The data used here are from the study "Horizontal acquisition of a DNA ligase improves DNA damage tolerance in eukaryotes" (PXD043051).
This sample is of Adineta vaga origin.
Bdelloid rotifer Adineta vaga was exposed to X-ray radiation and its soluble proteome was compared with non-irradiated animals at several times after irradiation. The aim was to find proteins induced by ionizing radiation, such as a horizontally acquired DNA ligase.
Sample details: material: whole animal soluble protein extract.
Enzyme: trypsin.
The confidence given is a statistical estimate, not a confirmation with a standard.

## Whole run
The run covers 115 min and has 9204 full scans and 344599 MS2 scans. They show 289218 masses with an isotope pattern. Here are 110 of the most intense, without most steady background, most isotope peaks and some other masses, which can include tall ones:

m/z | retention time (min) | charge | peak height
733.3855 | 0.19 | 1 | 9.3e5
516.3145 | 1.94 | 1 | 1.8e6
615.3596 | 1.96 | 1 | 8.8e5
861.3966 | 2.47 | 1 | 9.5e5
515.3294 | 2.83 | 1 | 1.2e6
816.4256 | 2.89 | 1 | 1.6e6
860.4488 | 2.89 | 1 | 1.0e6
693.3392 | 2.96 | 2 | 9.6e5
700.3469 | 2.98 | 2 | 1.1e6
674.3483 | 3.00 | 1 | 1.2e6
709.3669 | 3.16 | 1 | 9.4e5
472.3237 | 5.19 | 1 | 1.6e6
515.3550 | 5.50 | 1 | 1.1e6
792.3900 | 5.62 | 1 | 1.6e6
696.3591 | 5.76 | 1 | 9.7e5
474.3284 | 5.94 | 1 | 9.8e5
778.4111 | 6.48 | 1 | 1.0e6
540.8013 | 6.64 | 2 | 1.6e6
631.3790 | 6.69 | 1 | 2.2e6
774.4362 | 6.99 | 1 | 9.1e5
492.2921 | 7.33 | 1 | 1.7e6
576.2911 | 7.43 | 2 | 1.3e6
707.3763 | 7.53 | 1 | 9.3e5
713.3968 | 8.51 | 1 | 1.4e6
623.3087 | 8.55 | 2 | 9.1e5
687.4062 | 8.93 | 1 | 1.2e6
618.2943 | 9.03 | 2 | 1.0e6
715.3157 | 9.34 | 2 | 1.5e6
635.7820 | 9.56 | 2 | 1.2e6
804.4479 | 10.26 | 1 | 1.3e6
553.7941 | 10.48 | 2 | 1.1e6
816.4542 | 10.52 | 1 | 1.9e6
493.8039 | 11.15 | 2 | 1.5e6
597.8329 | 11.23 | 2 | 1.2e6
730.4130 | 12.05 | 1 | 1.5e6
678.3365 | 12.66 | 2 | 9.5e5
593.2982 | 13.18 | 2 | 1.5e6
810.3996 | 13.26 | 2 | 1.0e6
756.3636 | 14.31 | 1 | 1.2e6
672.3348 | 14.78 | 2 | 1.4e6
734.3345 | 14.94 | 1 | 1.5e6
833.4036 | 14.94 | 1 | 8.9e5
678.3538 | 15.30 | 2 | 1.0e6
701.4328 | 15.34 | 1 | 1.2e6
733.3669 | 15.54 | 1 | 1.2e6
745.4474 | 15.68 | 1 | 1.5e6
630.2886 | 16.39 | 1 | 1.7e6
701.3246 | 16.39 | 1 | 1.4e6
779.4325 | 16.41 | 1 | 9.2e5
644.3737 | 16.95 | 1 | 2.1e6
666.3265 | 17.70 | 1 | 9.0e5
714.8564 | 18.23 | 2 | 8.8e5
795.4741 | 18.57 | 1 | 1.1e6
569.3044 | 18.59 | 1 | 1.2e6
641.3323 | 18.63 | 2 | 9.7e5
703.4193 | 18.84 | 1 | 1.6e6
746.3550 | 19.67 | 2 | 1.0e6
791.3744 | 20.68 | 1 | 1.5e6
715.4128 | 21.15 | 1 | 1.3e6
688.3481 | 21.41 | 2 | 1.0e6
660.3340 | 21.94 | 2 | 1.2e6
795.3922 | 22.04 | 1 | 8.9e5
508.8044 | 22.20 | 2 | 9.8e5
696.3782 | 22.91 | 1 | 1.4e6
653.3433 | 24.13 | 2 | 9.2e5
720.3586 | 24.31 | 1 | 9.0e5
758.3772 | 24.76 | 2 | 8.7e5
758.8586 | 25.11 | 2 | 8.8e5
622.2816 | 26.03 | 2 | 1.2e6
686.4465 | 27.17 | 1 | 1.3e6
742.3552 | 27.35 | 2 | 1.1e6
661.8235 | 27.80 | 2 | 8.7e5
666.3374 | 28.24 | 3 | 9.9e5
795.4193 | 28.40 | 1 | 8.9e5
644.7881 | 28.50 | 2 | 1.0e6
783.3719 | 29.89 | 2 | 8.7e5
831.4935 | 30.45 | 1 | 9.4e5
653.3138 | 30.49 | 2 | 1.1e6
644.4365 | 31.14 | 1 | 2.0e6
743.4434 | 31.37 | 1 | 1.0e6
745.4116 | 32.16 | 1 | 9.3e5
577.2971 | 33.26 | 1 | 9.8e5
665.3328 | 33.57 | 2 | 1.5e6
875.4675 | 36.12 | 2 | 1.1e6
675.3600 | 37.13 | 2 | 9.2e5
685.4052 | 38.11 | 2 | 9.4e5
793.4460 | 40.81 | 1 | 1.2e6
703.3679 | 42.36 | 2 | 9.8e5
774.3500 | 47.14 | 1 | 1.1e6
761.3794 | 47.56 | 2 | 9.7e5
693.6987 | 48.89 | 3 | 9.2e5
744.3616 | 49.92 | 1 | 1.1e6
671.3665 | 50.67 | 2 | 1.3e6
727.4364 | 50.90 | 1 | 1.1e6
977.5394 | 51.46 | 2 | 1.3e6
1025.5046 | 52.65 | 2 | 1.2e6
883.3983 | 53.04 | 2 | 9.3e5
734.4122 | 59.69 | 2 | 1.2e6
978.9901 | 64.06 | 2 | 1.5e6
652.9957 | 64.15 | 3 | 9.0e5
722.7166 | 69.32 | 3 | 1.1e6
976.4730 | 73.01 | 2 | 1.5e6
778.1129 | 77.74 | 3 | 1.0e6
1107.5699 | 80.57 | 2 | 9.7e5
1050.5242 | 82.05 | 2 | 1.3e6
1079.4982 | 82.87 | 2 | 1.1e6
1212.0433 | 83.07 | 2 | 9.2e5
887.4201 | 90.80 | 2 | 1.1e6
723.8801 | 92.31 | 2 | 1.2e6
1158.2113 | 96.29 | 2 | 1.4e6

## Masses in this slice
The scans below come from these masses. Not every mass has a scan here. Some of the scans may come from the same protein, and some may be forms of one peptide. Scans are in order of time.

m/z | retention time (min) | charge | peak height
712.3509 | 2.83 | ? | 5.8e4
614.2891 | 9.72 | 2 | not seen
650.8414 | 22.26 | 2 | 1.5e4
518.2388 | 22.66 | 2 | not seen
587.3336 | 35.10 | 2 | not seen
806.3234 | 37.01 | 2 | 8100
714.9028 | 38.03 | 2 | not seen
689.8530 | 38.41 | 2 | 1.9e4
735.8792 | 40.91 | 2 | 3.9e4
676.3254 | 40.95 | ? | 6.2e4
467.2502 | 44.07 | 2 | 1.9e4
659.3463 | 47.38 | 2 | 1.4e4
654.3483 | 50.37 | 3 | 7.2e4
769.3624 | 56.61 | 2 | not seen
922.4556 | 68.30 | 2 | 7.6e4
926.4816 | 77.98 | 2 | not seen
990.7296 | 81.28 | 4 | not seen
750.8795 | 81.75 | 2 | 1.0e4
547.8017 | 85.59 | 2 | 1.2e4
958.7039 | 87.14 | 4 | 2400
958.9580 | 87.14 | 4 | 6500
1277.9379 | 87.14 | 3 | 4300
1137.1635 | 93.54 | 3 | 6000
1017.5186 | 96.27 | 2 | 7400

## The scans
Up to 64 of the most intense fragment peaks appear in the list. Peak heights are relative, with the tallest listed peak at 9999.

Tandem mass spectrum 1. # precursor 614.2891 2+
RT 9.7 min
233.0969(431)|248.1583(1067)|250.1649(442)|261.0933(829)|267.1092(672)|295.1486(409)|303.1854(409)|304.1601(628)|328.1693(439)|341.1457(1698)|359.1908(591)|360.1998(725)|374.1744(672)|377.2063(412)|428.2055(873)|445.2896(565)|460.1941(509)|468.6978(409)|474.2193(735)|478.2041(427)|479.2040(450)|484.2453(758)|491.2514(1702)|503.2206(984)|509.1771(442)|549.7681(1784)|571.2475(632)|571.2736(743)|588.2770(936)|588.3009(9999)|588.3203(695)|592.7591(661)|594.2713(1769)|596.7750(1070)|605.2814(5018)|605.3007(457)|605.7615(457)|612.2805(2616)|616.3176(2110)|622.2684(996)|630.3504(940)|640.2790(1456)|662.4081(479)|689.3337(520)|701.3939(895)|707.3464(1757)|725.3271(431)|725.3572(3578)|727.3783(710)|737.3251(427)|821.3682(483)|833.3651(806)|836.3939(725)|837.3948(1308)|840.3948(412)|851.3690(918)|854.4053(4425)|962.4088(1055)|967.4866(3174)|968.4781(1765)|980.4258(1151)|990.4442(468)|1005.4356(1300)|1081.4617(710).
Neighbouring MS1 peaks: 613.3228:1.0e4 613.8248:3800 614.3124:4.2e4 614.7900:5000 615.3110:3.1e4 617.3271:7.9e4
Fragment ions:
| m/z | ion |
|---|---|
| 248.1583 | y2+ |
| 377.2063 | y3+ |
| 491.2514 | y4+ |
| 588.3009 | y5+ |
| 725.3572 | y6+ |
| 854.4053 | y7+ |
| 967.4866 | y8+ |
| 484.2453 | y8++ |
| 549.7681 | y9++ |
| 261.0933 | b2+ |
| 374.1744 | b3+ |
| 503.2206 | b4+ |
| 640.2790 | b5+ |
| 737.3251 | b6+ |
| 851.3690 | b7+ |
| 980.4258 | b8+ |
| 1081.4617 | b9+ |
| 359.1908 | y3-H2O+ |
| 474.2193 | y4-NH3+ |
| 571.2736 | y5-NH3+ |
| 707.3464 | y6-H2O+ |
| 836.3939 | y7-H2O+ |
| 622.2684 | b5-H2O+ |
| 833.3651 | b7-H2O+ |
| 962.4088 | b8-H2O+ |
| 233.0969 | a2+ |
| 612.2805 | a5+ |
| 605.2814 | prec-H2O++ |
| 267.1092 | int. EH |
| 341.1457 | int. PNE |
| 478.2041 | int. EHPN |
Interpretation: EMIEHPNETK (99%)
Protein: a variant or close relative of GMP phosphodiesterase delta subunit domain-containing protein (EDS130_LOCUS12880, A0A814DTQ1, Adineta ricciae)

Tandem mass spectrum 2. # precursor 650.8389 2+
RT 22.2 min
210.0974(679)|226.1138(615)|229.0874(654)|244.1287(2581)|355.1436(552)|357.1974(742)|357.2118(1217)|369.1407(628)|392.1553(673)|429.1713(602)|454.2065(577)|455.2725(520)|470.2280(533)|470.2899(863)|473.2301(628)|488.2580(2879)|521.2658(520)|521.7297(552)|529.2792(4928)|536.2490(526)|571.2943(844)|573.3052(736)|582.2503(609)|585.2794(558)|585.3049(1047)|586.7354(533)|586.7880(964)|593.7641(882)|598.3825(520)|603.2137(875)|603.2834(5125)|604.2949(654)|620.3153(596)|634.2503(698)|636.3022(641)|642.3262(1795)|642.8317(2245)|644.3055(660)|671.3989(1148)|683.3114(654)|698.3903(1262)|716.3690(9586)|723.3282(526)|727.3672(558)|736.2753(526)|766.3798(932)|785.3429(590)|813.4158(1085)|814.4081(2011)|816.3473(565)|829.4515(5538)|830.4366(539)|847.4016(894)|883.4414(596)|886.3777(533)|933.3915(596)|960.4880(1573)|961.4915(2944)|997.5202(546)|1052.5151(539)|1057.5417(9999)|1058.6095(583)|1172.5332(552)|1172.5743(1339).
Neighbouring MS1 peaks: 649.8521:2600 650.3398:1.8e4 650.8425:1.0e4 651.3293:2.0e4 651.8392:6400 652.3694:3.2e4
Fragment ions:
| m/z | ion |
|---|---|
| 488.2580 | y4+ |
| 603.2834 | y5+ |
| 716.3690 | y6+ |
| 829.4515 | y7+ |
| 960.4880 | y8+ |
| 1057.5417 | y9+ |
| 529.2792 | y9++ |
| 1172.5743 | y10+ |
| 586.7880 | y10++ |
| 244.1287 | b2+ |
| 585.3049 | b5+ |
| 698.3903 | b6+ |
| 813.4158 | b7+ |
| 585.2794 | y5-H2O+ |
| 454.2065 | b4-H2O+ |
| 642.3262 | prec-NH3++ |
| 429.1713 | int. DGQQ |
| 642.8317 | prec-NH3++ M+1 |
Interpretation: KDPMILDGQQR (99%)
Protein: AAA domain-containing protein (XAT740_LOCUS58100, A0A816G061, Adineta ricciae)

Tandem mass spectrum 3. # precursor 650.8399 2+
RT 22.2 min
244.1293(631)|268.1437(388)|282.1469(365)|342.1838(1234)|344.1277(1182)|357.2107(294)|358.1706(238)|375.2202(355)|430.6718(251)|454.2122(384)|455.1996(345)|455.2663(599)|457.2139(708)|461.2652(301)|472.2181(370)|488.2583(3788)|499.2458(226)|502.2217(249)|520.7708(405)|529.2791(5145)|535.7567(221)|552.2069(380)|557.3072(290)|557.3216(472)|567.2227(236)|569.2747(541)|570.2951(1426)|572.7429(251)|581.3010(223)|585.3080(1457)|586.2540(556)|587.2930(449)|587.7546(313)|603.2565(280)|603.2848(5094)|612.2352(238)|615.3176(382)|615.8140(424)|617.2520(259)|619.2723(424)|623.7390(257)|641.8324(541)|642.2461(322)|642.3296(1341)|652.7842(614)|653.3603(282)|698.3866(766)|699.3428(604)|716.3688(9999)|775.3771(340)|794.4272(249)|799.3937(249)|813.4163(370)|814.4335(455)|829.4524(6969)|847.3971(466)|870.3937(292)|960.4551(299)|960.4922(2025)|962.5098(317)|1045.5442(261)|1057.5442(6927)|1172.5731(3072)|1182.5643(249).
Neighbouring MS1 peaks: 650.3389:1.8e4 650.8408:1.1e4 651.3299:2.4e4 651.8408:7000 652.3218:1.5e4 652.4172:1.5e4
Same precursor as scan 2 and at about the same time. The peaks in common include scan 2's y4+, y5+, y6+, y7+, y8+, y9+, y9++ and y10+.
Fragment ions:
| m/z | ion |
|---|---|
| 488.2583 | y4+ |
| 603.2848 | y5+ |
| 716.3688 | y6+ |
| 829.4524 | y7+ |
| 960.4922 | y8+ |
| 1057.5442 | y9+ |
| 529.2791 | y9++ |
| 1172.5731 | y10+ |
| 244.1293 | b2+ |
| 472.2181 | b4+ |
| 585.3080 | b5+ |
| 698.3866 | b6+ |
| 813.4163 | b7+ |
| 586.2540 | y5-NH3+ |
| 699.3428 | y6-NH3+ |
| 454.2122 | b4-H2O+ |
| 455.1996 | b4-NH3+ |
| 641.8324 | prec-H2O++ |
| 642.3296 | prec-NH3++ |
| 342.1838 | int. PMI |
| 344.1277 | int. DPM |
| 455.2663 | int. PMIL |
| 457.2139 | int. DPMI |
| 570.2951 | int. PMILD |
Interpretation: KDPMILDGQQR (99%)
Protein: AAA domain-containing protein (XAT740_LOCUS58100, A0A816G061, Adineta ricciae)

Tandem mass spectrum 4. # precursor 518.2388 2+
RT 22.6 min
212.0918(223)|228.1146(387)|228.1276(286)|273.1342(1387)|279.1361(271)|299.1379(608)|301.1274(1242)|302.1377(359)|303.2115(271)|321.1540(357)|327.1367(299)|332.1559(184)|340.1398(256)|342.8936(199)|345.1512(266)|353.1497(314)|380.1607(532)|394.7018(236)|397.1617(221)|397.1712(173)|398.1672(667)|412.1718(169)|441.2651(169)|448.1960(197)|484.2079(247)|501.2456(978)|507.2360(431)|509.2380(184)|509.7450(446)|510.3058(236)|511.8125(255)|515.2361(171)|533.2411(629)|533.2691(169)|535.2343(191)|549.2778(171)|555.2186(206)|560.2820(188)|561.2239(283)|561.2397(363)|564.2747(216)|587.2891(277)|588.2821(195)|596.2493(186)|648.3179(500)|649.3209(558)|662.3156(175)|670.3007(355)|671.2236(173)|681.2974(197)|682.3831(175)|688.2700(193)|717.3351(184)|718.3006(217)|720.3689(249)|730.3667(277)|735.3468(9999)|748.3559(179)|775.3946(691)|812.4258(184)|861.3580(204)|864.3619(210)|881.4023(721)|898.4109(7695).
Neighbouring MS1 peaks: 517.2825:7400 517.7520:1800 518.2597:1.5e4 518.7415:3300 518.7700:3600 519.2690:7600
Fragment ions:
| m/z | ion |
|---|---|
| 501.2456 | y3+ |
| 648.3179 | y4+ |
| 735.3468 | y5+ |
| 898.4109 | y6+ |
| 301.1274 | b2+ |
| 535.2343 | b4+ |
| 861.3580 | b6+ |
| 321.1540 | y2-NH3+ |
| 717.3351 | y5-H2O+ |
| 273.1342 | a2+ |
| 507.2360 | a4+ |
| 509.2380 | prec-H2O++ |
| 299.1379 | int. YY-CO |
| 327.1367 | int. YY |
Interpretation: HYSFYYR (99%)
Protein: AAA domain-containing protein (XAT740_LOCUS58100, A0A816G061, Adineta ricciae)

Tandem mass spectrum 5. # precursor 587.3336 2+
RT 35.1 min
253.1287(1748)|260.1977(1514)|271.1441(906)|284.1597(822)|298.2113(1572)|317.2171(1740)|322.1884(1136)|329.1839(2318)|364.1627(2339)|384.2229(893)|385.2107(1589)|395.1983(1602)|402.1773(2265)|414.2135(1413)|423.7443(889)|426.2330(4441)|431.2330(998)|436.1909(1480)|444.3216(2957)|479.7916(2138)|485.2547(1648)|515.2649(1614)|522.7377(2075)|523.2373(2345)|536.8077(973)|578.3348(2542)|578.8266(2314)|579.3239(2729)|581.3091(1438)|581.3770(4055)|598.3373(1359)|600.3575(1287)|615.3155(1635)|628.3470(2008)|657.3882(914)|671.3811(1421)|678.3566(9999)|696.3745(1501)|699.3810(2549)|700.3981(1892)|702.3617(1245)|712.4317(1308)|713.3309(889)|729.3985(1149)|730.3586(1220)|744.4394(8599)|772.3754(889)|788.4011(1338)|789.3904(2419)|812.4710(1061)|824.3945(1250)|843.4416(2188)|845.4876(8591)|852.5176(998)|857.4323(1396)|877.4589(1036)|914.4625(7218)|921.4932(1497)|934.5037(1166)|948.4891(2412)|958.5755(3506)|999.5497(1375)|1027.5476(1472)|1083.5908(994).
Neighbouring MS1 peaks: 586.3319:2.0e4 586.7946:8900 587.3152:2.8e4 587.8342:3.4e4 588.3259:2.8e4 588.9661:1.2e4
Fragment ions:
| m/z | ion |
|---|---|
| 260.1977 | y2+ |
| 444.3216 | y4+ |
| 581.3770 | y5+ |
| 744.4394 | y6+ |
| 845.4876 | y7+ |
| 958.5755 | y8+ |
| 479.7916 | y8++ |
| 536.8077 | y9++ |
| 329.1839 | b3+ |
| 730.3586 | b6+ |
| 843.4416 | b7+ |
| 914.4625 | b8+ |
| 1027.5476 | b9+ |
| 713.3309 | b6-NH3+ |
| 702.3617 | a6+ |
| 578.3348 | prec-H2O++ |
| 578.8266 | prec-NH3++ |
| 298.2113 | int. LAI |
| 322.1884 | int. HLA |
| 402.1773 | int. TYH |
| 414.2135 | int. YHL |
| 485.2547 | int. YHLA |
| 515.2649 | int. LTYH |
| 579.3239 | prec-NH3++ M+1 |
Interpretation: TNLTYHLAIK (99%)
Protein: AAA domain-containing protein (XAT740_LOCUS58100, A0A816G061, Adineta ricciae)

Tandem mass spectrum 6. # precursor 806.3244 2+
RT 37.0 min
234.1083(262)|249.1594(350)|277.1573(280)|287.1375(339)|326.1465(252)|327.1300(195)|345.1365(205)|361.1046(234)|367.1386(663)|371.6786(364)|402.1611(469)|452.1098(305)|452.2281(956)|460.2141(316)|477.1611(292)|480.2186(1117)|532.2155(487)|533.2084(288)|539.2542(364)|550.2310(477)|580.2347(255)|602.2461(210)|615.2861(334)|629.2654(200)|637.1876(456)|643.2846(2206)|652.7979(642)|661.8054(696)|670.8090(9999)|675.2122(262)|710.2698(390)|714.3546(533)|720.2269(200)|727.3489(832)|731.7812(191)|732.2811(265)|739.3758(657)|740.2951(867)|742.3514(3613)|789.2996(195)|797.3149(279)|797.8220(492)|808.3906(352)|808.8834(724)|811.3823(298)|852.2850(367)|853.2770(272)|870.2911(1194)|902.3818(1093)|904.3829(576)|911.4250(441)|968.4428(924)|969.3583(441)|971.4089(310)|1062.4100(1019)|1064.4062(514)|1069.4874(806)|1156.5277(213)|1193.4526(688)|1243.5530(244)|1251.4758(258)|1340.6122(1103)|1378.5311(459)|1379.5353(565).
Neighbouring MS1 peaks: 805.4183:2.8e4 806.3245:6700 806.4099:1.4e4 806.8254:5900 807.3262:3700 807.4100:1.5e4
Fragment ions: none
Interpretation: not identified

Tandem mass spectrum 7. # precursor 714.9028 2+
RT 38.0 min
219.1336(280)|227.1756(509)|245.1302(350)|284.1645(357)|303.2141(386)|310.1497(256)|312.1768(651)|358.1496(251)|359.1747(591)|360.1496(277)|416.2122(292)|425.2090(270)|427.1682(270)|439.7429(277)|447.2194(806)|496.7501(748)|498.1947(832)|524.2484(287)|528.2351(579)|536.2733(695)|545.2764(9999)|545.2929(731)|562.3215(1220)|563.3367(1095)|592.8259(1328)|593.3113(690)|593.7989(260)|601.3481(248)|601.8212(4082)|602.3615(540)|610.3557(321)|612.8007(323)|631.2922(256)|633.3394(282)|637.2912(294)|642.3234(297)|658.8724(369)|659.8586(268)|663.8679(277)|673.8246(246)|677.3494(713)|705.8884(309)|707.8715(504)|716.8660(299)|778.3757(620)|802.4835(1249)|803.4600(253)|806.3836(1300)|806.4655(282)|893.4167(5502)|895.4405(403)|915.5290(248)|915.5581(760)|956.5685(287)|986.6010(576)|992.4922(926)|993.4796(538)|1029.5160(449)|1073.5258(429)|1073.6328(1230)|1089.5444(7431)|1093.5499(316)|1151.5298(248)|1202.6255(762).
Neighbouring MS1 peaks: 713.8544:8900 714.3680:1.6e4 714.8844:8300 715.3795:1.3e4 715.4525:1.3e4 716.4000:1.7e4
Fragment ions:
| m/z | ion |
|---|---|
| 312.1768 | y2+ |
| 562.3215 | y4+ |
| 677.3494 | y5+ |
| 806.3836 | y6+ |
| 893.4167 | y7+ |
| 447.2194 | y7++ |
| 992.4922 | y8+ |
| 496.7501 | y8++ |
| 1089.5444 | y9+ |
| 545.2764 | y9++ |
| 1202.6255 | y10+ |
| 601.8212 | y10++ |
| 227.1756 | b2+ |
| 545.2929 | y4-NH3+ |
| 536.2733 | y9-H2O++ |
Interpretation: LILPVSEDHLHR (65%) / IILPVSEDHLHR (30%)
Leucine and isoleucine cannot be told apart here.
Protein: AAA domain-containing protein (XAT740_LOCUS58100, A0A816G061, Adineta ricciae)

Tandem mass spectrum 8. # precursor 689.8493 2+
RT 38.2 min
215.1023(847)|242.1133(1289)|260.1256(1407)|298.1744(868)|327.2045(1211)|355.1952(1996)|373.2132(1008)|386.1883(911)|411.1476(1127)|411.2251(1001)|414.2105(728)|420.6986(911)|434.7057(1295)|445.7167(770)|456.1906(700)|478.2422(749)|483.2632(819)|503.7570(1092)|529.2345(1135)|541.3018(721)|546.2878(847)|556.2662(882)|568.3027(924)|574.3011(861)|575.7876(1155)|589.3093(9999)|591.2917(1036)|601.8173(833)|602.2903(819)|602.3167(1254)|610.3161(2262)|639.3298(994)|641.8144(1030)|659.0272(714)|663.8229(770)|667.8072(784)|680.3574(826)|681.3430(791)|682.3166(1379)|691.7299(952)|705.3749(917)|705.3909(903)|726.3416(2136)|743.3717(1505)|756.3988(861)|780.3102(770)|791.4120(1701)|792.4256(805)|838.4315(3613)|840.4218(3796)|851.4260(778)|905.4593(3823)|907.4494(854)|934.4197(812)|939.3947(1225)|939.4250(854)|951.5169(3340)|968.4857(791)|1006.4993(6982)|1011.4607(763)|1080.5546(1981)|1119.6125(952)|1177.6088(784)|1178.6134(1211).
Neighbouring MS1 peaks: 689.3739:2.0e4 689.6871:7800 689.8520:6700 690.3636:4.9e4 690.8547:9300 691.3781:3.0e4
Fragment ions:
| m/z | ion |
|---|---|
| 411.2251 | y3+ |
| 610.3161 | y5+ |
| 838.4315 | y7+ |
| 951.5169 | y8+ |
| 1080.5546 | y9+ |
| 1177.6088 | y10+ |
| 589.3093 | y10++ |
| 840.4218 | b8+ |
| 411.1476 | b4-NH3+ |
| 681.3430 | prec-NH3++ |
| 568.3027 | int. PELLD |
Interpretation: NSPELLDAQYTK (95%)
Protein: Glycosyl transferase CAP10 domain-containing protein (EDS130_LOCUS18015, A0A816AYW8, Adineta ricciae)

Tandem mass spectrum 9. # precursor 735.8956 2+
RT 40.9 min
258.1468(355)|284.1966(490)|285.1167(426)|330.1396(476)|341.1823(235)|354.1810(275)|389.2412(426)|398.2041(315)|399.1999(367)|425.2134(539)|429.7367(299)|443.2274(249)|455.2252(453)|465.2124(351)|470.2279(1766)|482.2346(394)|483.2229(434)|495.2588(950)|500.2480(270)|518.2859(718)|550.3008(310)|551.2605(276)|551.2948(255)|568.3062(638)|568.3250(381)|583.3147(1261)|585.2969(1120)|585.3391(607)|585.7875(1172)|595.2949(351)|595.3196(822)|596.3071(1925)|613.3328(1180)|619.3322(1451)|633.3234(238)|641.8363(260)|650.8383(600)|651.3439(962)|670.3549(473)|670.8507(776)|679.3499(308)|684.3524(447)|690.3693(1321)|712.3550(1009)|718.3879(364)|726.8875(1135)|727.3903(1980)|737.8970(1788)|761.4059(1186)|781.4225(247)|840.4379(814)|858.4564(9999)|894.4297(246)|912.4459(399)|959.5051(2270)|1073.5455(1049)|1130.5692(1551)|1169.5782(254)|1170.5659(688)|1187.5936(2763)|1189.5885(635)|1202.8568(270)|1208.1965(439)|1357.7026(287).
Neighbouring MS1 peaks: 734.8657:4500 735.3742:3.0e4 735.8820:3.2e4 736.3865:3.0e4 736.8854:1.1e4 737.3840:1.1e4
Fragment ions:
| m/z | ion |
|---|---|
| 389.2412 | y3+ |
| 518.2859 | y4+ |
| 761.4059 | y7+ |
| 858.4564 | y8+ |
| 429.7367 | y8++ |
| 959.5051 | y9+ |
| 1073.5455 | y10+ |
| 1130.5692 | y11+ |
| 1187.5936 | y12+ |
| 650.8383 | y13++ |
| 1357.7026 | y14+ |
| 679.3499 | y14++ |
| 284.1966 | b3+ |
| 613.3328 | b7+ |
| 258.1468 | y2-H2O+ |
| 840.4379 | y8-H2O+ |
| 1169.5782 | y12-H2O+ |
| 1170.5659 | y12-NH3+ |
| 585.2969 | y12-H2O++ |
| 585.7875 | y12-NH3++ |
| 641.8363 | y13-H2O++ |
| 670.3549 | y14-H2O++ |
| 670.8507 | y14-NH3++ |
| 495.2588 | b6-NH3+ |
| 595.3196 | b7-H2O+ |
| 596.3071 | b7-NH3+ |
| 585.3391 | a7+ |
| 726.8875 | prec-H2O++ |
| 727.3903 | prec-NH3++ |
| 330.1396 | int. GGNT |
| 341.1823 | int. PTAA |
| 470.2279 | int. PTAAE |
Interpretation: IGIGGNTPTAAEIEK (95%)
Protein: AAA domain-containing protein (XAT740_LOCUS58100, A0A816G061, Adineta ricciae)

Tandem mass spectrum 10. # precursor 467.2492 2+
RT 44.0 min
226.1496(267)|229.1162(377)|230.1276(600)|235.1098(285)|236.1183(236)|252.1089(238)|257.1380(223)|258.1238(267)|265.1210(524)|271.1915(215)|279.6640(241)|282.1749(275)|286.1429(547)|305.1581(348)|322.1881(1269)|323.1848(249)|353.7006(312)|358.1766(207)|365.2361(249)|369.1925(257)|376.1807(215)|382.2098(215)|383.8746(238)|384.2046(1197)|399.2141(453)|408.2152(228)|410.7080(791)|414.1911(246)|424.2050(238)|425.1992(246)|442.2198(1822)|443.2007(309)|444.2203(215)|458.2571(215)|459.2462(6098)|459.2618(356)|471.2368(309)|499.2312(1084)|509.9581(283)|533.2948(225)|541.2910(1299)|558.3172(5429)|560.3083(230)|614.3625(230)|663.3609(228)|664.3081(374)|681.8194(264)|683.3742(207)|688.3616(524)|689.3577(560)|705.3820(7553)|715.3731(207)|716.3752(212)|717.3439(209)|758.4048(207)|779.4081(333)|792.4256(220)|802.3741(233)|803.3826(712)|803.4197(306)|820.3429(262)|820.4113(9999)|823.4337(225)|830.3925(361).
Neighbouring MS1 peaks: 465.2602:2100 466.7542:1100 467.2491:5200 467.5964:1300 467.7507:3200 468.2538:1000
Fragment ions:
| m/z | ion |
|---|---|
| 322.1881 | y2+ |
| 459.2462 | y3+ |
| 558.3172 | y4+ |
| 279.6640 | y4++ |
| 705.3820 | y5+ |
| 820.4113 | y6+ |
| 410.7080 | y6++ |
| 229.1162 | b2+ |
| 376.1807 | b3+ |
| 305.1581 | y2-NH3+ |
| 442.2198 | y3-NH3+ |
| 541.2910 | y4-NH3+ |
| 688.3616 | y5-NH3+ |
| 803.3826 | y6-NH3+ |
| 358.1766 | b3-H2O+ |
| 384.2046 | int. FVH |
| 499.2312 | int. DFVH |
Interpretation: IDFVHFR (99%)
Protein: GMP phosphodiesterase delta subunit domain-containing protein (EDS130_LOCUS12880, A0A814DTQ1, Adineta ricciae)

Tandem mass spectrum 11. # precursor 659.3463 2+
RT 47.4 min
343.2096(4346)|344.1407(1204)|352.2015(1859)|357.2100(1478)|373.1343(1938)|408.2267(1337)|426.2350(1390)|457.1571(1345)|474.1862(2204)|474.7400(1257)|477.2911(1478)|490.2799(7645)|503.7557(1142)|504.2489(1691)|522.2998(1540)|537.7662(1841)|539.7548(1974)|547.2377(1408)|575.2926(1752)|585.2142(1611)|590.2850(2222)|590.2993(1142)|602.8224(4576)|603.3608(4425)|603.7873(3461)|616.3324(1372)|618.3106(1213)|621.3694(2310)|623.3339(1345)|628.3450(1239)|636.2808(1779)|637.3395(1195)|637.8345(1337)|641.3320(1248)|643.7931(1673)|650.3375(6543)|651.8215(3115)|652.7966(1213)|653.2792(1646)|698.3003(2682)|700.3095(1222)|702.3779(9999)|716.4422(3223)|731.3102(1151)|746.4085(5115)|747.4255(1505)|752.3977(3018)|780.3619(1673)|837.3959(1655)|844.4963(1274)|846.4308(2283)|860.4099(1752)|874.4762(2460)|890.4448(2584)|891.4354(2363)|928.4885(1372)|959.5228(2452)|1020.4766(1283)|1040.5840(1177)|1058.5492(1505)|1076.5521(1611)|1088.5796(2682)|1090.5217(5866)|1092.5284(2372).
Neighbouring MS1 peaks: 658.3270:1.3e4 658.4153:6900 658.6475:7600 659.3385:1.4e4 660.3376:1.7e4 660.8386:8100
Fragment ions:
| m/z | ion |
|---|---|
| 343.2096 | y3+ |
| 490.2799 | y4+ |
| 603.3608 | y5+ |
| 716.4422 | y6+ |
| 844.4963 | y7+ |
| 959.5228 | y8+ |
| 1088.5796 | y9+ |
| 474.1862 | b4+ |
| 457.1571 | b4-NH3+ |
| 585.2142 | b5-NH3+ |
| 698.3003 | b6-NH3+ |
| 650.3375 | prec-H2O++ |
| 373.1343 | int. EDQ |
Interpretation: QTEDQLIFPAR (98%)
Protein: Glycosyl transferase CAP10 domain-containing protein (EDS130_LOCUS18015, A0A816AYW8, Adineta ricciae)

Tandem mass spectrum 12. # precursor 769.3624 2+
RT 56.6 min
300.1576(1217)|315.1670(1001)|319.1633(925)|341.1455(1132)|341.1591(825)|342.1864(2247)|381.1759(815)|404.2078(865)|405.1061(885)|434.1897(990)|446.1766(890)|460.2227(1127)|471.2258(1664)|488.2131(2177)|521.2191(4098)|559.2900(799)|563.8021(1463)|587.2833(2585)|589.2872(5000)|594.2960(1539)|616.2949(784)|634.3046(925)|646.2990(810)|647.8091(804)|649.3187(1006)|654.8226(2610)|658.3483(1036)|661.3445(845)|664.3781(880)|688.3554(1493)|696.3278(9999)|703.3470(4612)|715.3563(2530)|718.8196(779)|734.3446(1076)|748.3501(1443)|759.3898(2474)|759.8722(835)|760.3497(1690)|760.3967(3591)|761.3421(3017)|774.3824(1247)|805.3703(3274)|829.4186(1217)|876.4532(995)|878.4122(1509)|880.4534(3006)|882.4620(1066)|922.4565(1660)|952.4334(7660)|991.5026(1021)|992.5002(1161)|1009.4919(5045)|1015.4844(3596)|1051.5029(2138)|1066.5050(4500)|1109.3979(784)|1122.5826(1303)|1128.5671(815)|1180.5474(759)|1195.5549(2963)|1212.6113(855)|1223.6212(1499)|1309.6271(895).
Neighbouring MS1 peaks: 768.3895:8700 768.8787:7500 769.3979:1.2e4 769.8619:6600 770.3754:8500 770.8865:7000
Fragment ions:
| m/z | ion |
|---|---|
| 589.2872 | y4+ |
| 688.3554 | y5+ |
| 759.3898 | y6+ |
| 922.4565 | y7+ |
| 1009.4919 | y8+ |
| 1066.5050 | y9+ |
| 1195.5549 | y10+ |
| 654.8226 | y11++ |
| 703.3470 | y12++ |
| 342.1864 | b3+ |
| 471.2258 | b4+ |
| 759.8722 | prec-H2O++ |
| 760.3497 | prec-NH3++ |
| 300.1576 | int. LEG |
| 760.3967 | y6+ M+1 |
Interpretation: MPLEGSYAVWNNR with an M+1 precursor (90%)
Protein: AAA domain-containing protein (XAT740_LOCUS58100, A0A816G061, Adineta ricciae)

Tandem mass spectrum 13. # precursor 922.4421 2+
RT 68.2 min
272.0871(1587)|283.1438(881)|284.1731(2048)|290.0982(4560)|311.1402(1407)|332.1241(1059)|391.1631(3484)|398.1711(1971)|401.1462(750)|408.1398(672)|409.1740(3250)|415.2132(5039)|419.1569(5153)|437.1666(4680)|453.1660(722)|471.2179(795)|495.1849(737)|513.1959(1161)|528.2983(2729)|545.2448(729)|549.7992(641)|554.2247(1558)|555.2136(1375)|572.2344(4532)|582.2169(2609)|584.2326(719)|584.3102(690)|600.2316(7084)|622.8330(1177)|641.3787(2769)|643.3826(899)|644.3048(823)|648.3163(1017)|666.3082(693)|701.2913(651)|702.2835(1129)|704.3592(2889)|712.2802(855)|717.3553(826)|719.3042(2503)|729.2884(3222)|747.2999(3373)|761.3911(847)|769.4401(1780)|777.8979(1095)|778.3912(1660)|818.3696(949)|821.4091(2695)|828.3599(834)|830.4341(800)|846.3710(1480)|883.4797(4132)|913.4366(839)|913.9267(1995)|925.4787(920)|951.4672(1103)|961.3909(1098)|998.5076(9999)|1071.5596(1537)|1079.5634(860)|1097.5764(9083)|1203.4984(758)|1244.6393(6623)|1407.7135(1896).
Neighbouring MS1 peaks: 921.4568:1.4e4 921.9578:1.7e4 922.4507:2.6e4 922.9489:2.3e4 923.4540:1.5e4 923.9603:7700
Fragment ions:
| m/z | ion |
|---|---|
| 284.1731 | y2+ |
| 415.2132 | y3+ |
| 528.2983 | y4+ |
| 641.3787 | y5+ |
| 769.4401 | y6+ |
| 883.4797 | y7+ |
| 998.5076 | y8+ |
| 1097.5764 | y9+ |
| 1244.6393 | y10+ |
| 622.8330 | y10++ |
| 1407.7135 | y11+ |
| 704.3592 | y11++ |
| 777.8979 | y12++ |
| 821.4091 | y13++ |
| 290.0982 | b3+ |
| 437.1666 | b4+ |
| 600.2316 | b5+ |
| 747.2999 | b6+ |
| 846.3710 | b7+ |
| 961.3909 | b8+ |
| 1203.4984 | b10+ |
| 1079.5634 | y9-H2O+ |
| 272.0871 | b3-H2O+ |
| 419.1569 | b4-H2O+ |
| 582.2169 | b5-H2O+ |
| 729.2884 | b6-H2O+ |
| 828.3599 | b7-H2O+ |
| 409.1740 | a4+ |
| 572.2344 | a5+ |
| 719.3042 | a6+ |
| 818.3696 | a7+ |
| 913.4366 | prec-H2O++ |
| 913.9267 | prec-NH3++ |
| 283.1438 | int. FY-CO |
| 311.1402 | int. FY |
| 398.1711 | int. SFY |
| 471.2179 | int. DNQL |
| 513.1959 | int. DSFY |
Interpretation: SDSFYFVDNQLIMHK (99%)
Protein: GMP phosphodiesterase delta subunit domain-containing protein (EDS130_LOCUS12880, A0A814DTQ1, Adineta ricciae)

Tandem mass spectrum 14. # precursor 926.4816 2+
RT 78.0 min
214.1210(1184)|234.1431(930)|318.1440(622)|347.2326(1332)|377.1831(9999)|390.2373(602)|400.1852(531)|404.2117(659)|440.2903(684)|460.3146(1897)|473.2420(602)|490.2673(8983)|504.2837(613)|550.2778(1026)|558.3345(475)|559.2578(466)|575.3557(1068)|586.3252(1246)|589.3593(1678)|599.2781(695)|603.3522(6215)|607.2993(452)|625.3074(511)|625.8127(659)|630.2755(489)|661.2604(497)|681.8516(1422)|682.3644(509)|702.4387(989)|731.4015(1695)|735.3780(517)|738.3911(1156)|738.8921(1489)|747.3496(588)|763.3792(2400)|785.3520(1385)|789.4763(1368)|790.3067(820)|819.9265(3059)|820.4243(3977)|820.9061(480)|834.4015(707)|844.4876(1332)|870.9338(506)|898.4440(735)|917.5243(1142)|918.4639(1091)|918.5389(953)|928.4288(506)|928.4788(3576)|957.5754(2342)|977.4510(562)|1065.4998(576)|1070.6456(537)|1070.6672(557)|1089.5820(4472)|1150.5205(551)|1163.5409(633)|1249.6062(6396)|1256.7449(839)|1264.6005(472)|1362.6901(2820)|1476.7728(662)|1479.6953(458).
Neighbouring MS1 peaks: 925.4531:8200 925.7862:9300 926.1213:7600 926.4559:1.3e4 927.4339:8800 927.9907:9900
Fragment ions:
| m/z | ion |
|---|---|
| 234.1431 | y2+ |
| 347.2326 | y3+ |
| 460.3146 | y4+ |
| 589.3593 | y5+ |
| 702.4387 | y6+ |
| 789.4763 | y7+ |
| 917.5243 | y8+ |
| 1089.5820 | y10+ |
| 1249.6062 | y11+ |
| 625.3074 | y11++ |
| 1362.6901 | y12+ |
| 681.8516 | y12++ |
| 738.3911 | y13++ |
| 819.9265 | y14++ |
| 214.1210 | b2+ |
| 377.1831 | b3+ |
| 490.2673 | b4+ |
| 603.3522 | b5+ |
| 763.3792 | b6+ |
| 1150.5205 | b10+ |
| 473.2420 | b4-NH3+ |
| 586.3252 | b5-NH3+ |
| 575.3557 | a5+ |
| 390.2373 | int. YLL |
| 625.8127 | y11++ M+1 |
| 738.8921 | y13++ M+1 |
| 820.4243 | y14++ M+1 |
Interpretation: NVYLLC[+57.0215]GDQSLELLSK (99%)
Protein: AAA domain-containing protein (XAT740_LOCUS58100, A0A816G061, Adineta ricciae)

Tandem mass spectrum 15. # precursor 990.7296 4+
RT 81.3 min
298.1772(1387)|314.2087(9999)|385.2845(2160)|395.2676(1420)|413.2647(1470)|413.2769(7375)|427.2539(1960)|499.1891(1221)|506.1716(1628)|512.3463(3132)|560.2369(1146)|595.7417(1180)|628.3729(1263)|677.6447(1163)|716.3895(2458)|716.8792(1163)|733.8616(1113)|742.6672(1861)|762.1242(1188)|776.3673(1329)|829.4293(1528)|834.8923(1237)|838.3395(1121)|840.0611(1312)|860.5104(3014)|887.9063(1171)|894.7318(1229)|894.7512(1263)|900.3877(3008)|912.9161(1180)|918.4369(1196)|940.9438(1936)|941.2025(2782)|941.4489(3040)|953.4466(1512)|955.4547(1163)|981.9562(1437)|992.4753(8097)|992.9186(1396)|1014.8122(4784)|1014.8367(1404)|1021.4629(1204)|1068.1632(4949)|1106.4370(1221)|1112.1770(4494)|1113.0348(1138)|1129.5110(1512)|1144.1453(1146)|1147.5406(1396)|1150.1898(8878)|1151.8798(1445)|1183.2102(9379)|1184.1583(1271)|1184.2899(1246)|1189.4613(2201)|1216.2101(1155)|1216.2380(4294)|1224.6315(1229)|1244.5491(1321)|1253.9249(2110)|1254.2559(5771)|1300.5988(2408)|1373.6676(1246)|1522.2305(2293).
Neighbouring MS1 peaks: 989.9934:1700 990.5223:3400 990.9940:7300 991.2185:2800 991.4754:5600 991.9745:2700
Fragment ions:
| m/z | ion |
|---|---|
| 860.5104 | y8+ |
| 716.3895 | y13++ |
| 953.4466 | y17++ |
| 981.9562 | y18++ |
| 1147.5406 | y21++ |
| 840.0611 | y23+++ |
| 1373.6676 | y25++ |
| 1014.8122 | y28+++ |
| 1068.1632 | y29+++ |
| 1150.1898 | y31+++ |
| 1183.2102 | y32+++ |
| 1216.2380 | y33+++ |
| 1253.9249 | y34+++ |
| 314.2087 | b3+ |
| 413.2769 | b4+ |
| 512.3463 | b5+ |
| 918.4369 | b8+ |
| 395.2676 | b4-H2O+ |
| 385.2845 | a4+ |
| 427.2539 | int. LVVD |
| 506.1716 | int. VDMC[+57.0215] |
| 1254.2559 | y34+++ M+1 |
Interpretation: TVLVVDMC[+57.0215]PQADLSHAFLGDDEDGHDYVSQIGSLKK (90%)
Protein: AAA domain-containing protein (XAT740_LOCUS58100, A0A816G061, Adineta ricciae)

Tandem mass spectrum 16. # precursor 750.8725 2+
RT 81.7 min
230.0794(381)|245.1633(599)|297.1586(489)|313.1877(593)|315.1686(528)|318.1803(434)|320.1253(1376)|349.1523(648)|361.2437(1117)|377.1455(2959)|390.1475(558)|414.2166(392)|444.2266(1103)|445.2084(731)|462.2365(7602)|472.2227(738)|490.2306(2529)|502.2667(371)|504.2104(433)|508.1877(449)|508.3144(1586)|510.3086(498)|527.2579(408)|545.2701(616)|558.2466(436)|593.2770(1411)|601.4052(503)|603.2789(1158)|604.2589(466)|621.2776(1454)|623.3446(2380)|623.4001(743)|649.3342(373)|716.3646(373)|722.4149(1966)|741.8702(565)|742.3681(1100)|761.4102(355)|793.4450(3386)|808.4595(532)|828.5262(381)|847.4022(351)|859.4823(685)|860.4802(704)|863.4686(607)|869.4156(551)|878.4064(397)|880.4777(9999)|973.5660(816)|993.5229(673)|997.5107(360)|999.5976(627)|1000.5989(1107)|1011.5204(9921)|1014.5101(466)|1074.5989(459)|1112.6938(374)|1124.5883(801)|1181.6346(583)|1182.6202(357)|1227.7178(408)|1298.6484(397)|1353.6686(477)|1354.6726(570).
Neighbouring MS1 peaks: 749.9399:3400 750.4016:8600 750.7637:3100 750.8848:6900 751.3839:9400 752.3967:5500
Fragment ions:
| m/z | ion |
|---|---|
| 361.2437 | y3+ |
| 508.3144 | y4+ |
| 623.3446 | y5+ |
| 722.4149 | y6+ |
| 793.4450 | y7+ |
| 880.4777 | y8+ |
| 1011.5204 | y9+ |
| 1124.5883 | y10+ |
| 1181.6346 | y11+ |
| 1353.6686 | y13+ |
| 320.1253 | b3+ |
| 377.1455 | b4+ |
| 490.2306 | b5+ |
| 621.2776 | b6+ |
| 878.4064 | b9+ |
| 993.5229 | y9-H2O+ |
| 472.2227 | b5-H2O+ |
| 349.1523 | a4+ |
| 462.2365 | a5+ |
| 593.2770 | a6+ |
| 741.8702 | prec-H2O++ |
| 742.3681 | prec-NH3++ |
| 230.0794 | int. GDG |
| 1354.6726 | y13+ M+1 |
Interpretation: FGDGIMSAVDFTIK (99%)
Protein: Cyanate hydratase (EDS130_LOCUS28490, A0A813V5Y1, Adineta ricciae)

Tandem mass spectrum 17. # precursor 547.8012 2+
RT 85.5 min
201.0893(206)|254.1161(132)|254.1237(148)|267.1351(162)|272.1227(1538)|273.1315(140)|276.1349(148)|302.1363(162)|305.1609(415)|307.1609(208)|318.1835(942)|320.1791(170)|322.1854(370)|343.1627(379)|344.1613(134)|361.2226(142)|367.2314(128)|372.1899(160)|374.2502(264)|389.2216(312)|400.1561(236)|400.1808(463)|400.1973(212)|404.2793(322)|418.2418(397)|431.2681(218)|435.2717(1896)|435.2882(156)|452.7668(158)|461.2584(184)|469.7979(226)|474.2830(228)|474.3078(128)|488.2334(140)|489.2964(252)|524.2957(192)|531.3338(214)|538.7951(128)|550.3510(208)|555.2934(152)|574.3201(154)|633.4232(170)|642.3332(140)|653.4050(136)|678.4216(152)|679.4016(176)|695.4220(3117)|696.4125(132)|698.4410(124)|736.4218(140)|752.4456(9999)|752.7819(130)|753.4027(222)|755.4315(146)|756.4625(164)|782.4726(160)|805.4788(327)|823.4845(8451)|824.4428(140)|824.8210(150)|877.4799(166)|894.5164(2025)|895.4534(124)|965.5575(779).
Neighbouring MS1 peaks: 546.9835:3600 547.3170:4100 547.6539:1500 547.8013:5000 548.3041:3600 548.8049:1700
Fragment ions:
| m/z | ion |
|---|---|
| 322.1854 | y2+ |
| 435.2717 | y3+ |
| 695.4220 | y5+ |
| 752.4456 | y6+ |
| 823.4845 | y7+ |
| 894.5164 | y8+ |
| 965.5575 | y9+ |
| 201.0893 | b2+ |
| 272.1227 | b3+ |
| 343.1627 | b4+ |
| 400.1808 | b5+ |
| 305.1609 | y2-NH3+ |
| 418.2418 | y3-NH3+ |
| 531.3338 | y4-NH3+ |
| 877.4799 | y8-NH3+ |
| 254.1161 | b3-H2O+ |
| 642.3332 | b7-H2O+ |
| 372.1899 | a5+ |
| 538.7951 | prec-H2O++ |
| 276.1349 | int. AGF |
| 318.1835 | int. GFI |
| 389.2216 | int. AGFI |
| 431.2681 | int. GFII |
Interpretation: [+42.0106]-SAAAGFIIFR (99%)
Protein: Bis(5'-nucleosyl)-tetraphosphatase [asymmetrical] (KXQ929_LOCUS6628, A0A818PTB4, Adineta steineri)

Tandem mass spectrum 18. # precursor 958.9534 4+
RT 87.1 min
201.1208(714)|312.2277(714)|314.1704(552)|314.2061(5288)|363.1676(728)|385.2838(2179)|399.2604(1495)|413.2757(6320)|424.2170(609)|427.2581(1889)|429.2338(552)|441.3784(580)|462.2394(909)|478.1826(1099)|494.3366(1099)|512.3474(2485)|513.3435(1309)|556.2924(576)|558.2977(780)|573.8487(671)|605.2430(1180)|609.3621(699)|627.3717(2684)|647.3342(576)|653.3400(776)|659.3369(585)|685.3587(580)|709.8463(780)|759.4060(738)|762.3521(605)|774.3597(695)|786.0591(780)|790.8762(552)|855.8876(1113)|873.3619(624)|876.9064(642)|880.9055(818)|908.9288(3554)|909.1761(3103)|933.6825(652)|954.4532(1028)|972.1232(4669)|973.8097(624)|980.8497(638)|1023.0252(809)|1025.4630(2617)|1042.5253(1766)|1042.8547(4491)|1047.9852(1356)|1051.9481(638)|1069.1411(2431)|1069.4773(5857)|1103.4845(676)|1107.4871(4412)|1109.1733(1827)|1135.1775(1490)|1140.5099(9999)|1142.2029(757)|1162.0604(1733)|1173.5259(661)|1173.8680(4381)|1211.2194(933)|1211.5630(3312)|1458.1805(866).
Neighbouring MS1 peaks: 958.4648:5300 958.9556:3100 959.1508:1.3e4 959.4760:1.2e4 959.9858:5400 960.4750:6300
Fragment ions:
| m/z | ion |
|---|---|
| 709.8463 | y13++ |
| 774.3597 | y14++ |
| 1047.9852 | y19++ |
| 972.1232 | y27+++ |
| 1025.4630 | y28+++ |
| 1069.1411 | y29+++ |
| 1107.4871 | y30+++ |
| 1140.5099 | y31+++ |
| 1173.5259 | y32+++ |
| 1211.2194 | y33+++ |
| 201.1208 | b2+ |
| 314.2061 | b3+ |
| 413.2757 | b4+ |
| 512.3474 | b5+ |
| 627.3717 | b6+ |
| 494.3366 | b5-H2O+ |
| 609.3621 | b6-H2O+ |
| 954.4532 | prec-NH3++++ |
| 312.2277 | int. VLV |
| 314.1704 | int. VVD |
| 1069.4773 | y29+++ M+1 |
| 1173.8680 | y32+++ M+1 |
| 1211.5630 | y33+++ M+1 |
Interpretation: TVLVVDMC[+57.0215]PQADLSHAFLGDDEDGHDYVSQIGSLK with an M+1 precursor (85%) / TVLVVDMC[+57.0215]PQ[+0.9840]ADLSHAFLGDDEDGHDYVSQIGSLK (5%)
The extra dalton could be deamidation or an isotope peak.
Protein: AAA domain-containing protein (XAT740_LOCUS58100, A0A816G061, Adineta ricciae)

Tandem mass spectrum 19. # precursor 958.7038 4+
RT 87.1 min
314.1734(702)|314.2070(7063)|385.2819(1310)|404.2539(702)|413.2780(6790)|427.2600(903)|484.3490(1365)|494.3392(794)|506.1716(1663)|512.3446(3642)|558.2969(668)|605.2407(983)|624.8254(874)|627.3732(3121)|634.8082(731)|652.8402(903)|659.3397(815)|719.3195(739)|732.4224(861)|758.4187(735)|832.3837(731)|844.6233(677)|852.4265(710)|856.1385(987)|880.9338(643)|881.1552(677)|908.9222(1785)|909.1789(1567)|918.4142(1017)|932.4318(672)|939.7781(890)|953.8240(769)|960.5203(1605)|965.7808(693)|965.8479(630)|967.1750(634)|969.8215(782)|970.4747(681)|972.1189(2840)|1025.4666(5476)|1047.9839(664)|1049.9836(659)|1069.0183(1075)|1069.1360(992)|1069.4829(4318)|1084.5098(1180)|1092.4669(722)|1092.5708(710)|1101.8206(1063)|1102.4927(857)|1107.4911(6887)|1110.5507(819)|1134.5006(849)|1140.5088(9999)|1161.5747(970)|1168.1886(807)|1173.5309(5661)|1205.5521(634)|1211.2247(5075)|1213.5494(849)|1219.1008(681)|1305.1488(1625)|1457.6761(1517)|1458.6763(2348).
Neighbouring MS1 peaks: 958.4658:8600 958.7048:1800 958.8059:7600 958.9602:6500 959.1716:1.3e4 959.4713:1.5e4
Against scan 15, this peptide measures about 128.10 Da lighter. Shared peaks include scan 15's b3+, b4+ and b5+. Shifted by that mass, divided by the ion's charge: scan 15's y8+ to 732.4224 (y7+ here), y28+++ to 972.1189 (y27+++ here), y29+++ to 1025.4666 (y28+++ here), y31+++ to 1107.4911 (y30+++ here), y32+++ to 1140.5088 (y31+++ here).
Fragment ions:
| m/z | ion |
|---|---|
| 404.2539 | y4+ |
| 732.4224 | y7+ |
| 1047.9839 | y19++ |
| 939.7781 | y26+++ |
| 1457.6761 | y27++ |
| 972.1189 | y27+++ |
| 1025.4666 | y28+++ |
| 1069.1360 | y29+++ |
| 1107.4911 | y30+++ |
| 1140.5088 | y31+++ |
| 1173.5309 | y32+++ |
| 1211.2247 | y33+++ |
| 314.2070 | b3+ |
| 413.2780 | b4+ |
| 512.3446 | b5+ |
| 627.3732 | b6+ |
| 758.4187 | b7+ |
| 1092.5708 | y10-NH3+ |
| 494.3392 | b5-H2O+ |
| 385.2819 | a4+ |
| 484.3490 | a5+ |
| 314.1734 | int. VVD |
| 506.1716 | int. VDMC[+57.0215] |
Interpretation: TVLVVDMC[+57.0215]PQADLSHAFLGDDEDGHDYVSQIGSLK (90%)
Protein: AAA domain-containing protein (XAT740_LOCUS58100, A0A816G061, Adineta ricciae)

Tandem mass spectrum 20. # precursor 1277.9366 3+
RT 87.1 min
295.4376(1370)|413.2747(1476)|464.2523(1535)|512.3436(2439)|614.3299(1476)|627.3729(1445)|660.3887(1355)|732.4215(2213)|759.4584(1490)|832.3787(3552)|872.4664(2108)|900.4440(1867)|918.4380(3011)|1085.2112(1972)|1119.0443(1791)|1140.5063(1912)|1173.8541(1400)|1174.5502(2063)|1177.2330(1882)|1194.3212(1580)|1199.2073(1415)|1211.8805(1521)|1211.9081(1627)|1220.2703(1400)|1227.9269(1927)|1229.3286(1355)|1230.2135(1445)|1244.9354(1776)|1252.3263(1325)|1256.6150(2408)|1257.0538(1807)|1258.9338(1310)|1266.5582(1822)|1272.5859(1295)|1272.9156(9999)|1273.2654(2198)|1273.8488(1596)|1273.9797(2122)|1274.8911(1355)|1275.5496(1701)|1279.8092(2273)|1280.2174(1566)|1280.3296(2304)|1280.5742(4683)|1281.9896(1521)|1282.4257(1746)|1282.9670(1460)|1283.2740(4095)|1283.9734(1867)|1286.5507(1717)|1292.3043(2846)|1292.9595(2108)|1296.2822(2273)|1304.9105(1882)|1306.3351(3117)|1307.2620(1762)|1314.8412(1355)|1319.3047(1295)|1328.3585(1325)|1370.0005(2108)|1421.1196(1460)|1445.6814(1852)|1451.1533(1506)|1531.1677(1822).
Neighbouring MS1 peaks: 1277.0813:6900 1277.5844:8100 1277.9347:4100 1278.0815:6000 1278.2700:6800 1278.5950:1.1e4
The same neutral mass as scan 19, at another charge and at about the same time. Shared peaks include that scan's b4+, b5+, b6+ and y7+.
Fragment ions:
| m/z | ion |
|---|---|
| 732.4215 | y7+ |
| 413.2747 | b4+ |
| 512.3436 | b5+ |
| 627.3729 | b6+ |
| 918.4380 | b8+ |
Interpretation: TVLVVDMC[+57.0215]PQADLSHAFLGDDEDGHDYVSQIGSLK (60%)
Protein: AAA domain-containing protein (XAT740_LOCUS58100, A0A816G061, Adineta ricciae), if the peptide is right

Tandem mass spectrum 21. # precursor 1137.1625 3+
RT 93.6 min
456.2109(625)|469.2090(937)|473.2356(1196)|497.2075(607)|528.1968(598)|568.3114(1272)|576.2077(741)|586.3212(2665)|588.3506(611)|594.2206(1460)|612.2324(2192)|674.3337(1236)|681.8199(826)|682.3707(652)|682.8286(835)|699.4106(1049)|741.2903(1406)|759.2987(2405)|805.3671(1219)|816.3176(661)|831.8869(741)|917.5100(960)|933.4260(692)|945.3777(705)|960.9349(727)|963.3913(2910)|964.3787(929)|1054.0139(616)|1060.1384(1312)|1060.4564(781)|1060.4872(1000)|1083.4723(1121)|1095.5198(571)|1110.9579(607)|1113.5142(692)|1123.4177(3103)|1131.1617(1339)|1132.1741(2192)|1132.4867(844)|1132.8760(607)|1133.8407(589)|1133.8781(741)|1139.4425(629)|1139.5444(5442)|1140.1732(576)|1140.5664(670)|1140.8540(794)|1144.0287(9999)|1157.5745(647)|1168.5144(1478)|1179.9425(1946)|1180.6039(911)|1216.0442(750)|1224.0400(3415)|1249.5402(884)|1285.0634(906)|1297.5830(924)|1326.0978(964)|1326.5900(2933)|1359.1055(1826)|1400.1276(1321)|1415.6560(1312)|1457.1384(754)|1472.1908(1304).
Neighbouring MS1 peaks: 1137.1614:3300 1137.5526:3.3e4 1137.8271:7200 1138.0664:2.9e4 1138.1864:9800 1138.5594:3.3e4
Fragment ions:
| m/z | ion |
|---|---|
| 674.3337 | y6+ |
| 805.3671 | y7+ |
| 1083.4723 | y9+ |
| 831.8869 | y14++ |
| 1095.5198 | y19++ |
| 1144.0287 | y20++ |
| 1224.0400 | y21++ |
| 1297.5830 | y22++ |
| 1326.0978 | y23++ |
| 1457.1384 | y25++ |
| 497.2075 | b4+ |
| 612.2324 | b5+ |
| 759.2987 | b6+ |
| 816.3176 | b7+ |
| 963.3913 | b8+ |
| 1123.4177 | b9+ |
| 594.2206 | b5-H2O+ |
| 741.2903 | b6-H2O+ |
| 945.3777 | b8-H2O+ |
| 469.2090 | a4+ |
| 1131.1617 | prec-H2O+++ |
| 1326.5900 | y23++ M+1 |
Interpretation: SFDFDFGFC[+57.0215]PPNTTNSIEHIYDMPDIDSK (90%)
Protein: GMP phosphodiesterase delta subunit domain-containing protein (EDS130_LOCUS12880, A0A814DTQ1, Adineta ricciae)

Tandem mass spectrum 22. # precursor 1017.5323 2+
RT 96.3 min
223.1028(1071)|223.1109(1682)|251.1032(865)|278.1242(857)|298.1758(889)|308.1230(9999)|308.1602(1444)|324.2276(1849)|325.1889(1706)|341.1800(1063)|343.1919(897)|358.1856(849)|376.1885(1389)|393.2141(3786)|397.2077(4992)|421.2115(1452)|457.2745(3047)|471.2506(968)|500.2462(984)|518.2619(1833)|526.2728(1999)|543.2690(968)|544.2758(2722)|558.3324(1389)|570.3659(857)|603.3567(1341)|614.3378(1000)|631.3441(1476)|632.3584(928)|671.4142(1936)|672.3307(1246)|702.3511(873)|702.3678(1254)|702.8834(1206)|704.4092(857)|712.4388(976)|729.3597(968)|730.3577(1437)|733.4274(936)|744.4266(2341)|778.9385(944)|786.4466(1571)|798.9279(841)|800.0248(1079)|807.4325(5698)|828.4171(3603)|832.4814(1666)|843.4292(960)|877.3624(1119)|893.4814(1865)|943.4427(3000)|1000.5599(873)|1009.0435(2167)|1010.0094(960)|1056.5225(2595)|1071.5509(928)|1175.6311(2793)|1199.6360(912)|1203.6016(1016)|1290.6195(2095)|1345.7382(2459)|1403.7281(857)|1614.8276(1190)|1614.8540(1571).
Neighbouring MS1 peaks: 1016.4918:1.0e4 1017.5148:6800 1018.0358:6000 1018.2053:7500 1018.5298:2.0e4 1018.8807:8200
Fragment ions:
| m/z | ion |
|---|---|
| 543.2690 | y4+ |
| 828.4171 | y6+ |
| 943.4427 | y7+ |
| 1056.5225 | y8+ |
| 1203.6016 | y9+ |
| 1290.6195 | y10+ |
| 1403.7281 | y11+ |
| 702.3678 | y11++ |
| 807.4325 | y13++ |
| 251.1032 | b2+ |
| 308.1230 | b3+ |
| 421.2115 | b4+ |
| 518.2619 | b5+ |
| 631.3441 | b6+ |
| 744.4266 | b7+ |
| 798.9279 | y13-NH3++ |
| 500.2462 | b5-H2O+ |
| 223.1109 | a2+ |
| 393.2141 | a4+ |
| 324.2276 | int. IPL |
| 376.1885 | int. FID |
| 671.4142 | int. PLISFI |
Interpretation: SYGIPLISFIDWVQMHK (99%)
Protein: NmrA-like family domain-containing protein 1 (B3G4L9, Adineta vaga)

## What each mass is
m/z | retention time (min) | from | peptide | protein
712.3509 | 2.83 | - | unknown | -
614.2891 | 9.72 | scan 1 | EMIEHPNETK | a variant or close relative of GMP phosphodiesterase delta subunit domain-containing protein (A0A814DTQ1)
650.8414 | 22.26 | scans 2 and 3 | KDPMILDGQQR | AAA domain-containing protein (A0A816G061)
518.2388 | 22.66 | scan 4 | HYSFYYR | AAA domain-containing protein (A0A816G061)
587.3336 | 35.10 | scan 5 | TNLTYHLAIK | AAA domain-containing protein (A0A816G061)
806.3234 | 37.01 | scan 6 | unknown | -
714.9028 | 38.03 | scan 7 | LILPVSEDHLHR (I or L uncertain) | AAA domain-containing protein (A0A816G061)
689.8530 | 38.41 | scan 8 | NSPELLDAQYTK | Glycosyl transferase CAP10 domain-containing protein (A0A816AYW8)
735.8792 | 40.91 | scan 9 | IGIGGNTPTAAEIEK | AAA domain-containing protein (A0A816G061)
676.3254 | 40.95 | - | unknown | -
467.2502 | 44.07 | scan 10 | IDFVHFR | GMP phosphodiesterase delta subunit domain-containing protein (A0A814DTQ1)
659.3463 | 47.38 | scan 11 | QTEDQLIFPAR | Glycosyl transferase CAP10 domain-containing protein (A0A816AYW8)
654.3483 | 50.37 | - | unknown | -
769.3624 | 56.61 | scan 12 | MPLEGSYAVWNNR with an M+1 precursor | AAA domain-containing protein (A0A816G061)
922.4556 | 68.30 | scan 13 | SDSFYFVDNQLIMHK | GMP phosphodiesterase delta subunit domain-containing protein (A0A814DTQ1)
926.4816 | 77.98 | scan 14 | NVYLLC[+57.0215]GDQSLELLSK | AAA domain-containing protein (A0A816G061)
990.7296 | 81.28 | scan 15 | TVLVVDMC[+57.0215]PQADLSHAFLGDDEDGHDYVSQIGSLKK | AAA domain-containing protein (A0A816G061)
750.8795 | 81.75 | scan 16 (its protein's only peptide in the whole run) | FGDGIMSAVDFTIK | Cyanate hydratase (A0A813V5Y1) (rests on one peptide)
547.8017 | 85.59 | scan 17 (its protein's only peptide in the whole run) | [+42.0106]-SAAAGFIIFR | Bis(5'-nucleosyl)-tetraphosphatase [asymmetrical] (A0A818PTB4) (rests on one peptide)
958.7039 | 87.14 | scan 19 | TVLVVDMC[+57.0215]PQADLSHAFLGDDEDGHDYVSQIGSLK | AAA domain-containing protein (A0A816G061)
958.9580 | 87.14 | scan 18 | TVLVVDMC[+57.0215]PQADLSHAFLGDDEDGHDYVSQIGSLK with an M+1 precursor | AAA domain-containing protein (A0A816G061)
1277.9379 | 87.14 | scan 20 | TVLVVDMC[+57.0215]PQADLSHAFLGDDEDGHDYVSQIGSLK (uncertain) | AAA domain-containing protein (A0A816G061), if the peptide is right
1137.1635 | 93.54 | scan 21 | SFDFDFGFC[+57.0215]PPNTTNSIEHIYDMPDIDSK | GMP phosphodiesterase delta subunit domain-containing protein (A0A814DTQ1)
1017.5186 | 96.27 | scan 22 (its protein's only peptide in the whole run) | SYGIPLISFIDWVQMHK | NmrA-like family domain-containing protein 1 (B3G4L9) (rests on one peptide)

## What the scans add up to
- Scans 1, 10, 13 and 21: 4 peptides of GMP phosphodiesterase delta subunit domain-containing protein (EDS130_LOCUS12880, A0A814DTQ1, Adineta ricciae) or of its close relatives.
- Scans 2, 3, 4, 5, 7, 9, 12, 14, 15, 18 and 19: 9 peptides of AAA domain-containing protein (XAT740_LOCUS58100, A0A816G061, Adineta ricciae). These scans cover residues 1-13, 19-28, 37-82, 122-137, 201-212, 237-243 and 270-284 of its 431 residues. Scan 20 may belong here too.
- Scans 8 and 11: 2 peptides of Glycosyl transferase CAP10 domain-containing protein (EDS130_LOCUS18015, A0A816AYW8, Adineta ricciae). These scans cover residues 128-138 and 256-267 of its 421 residues.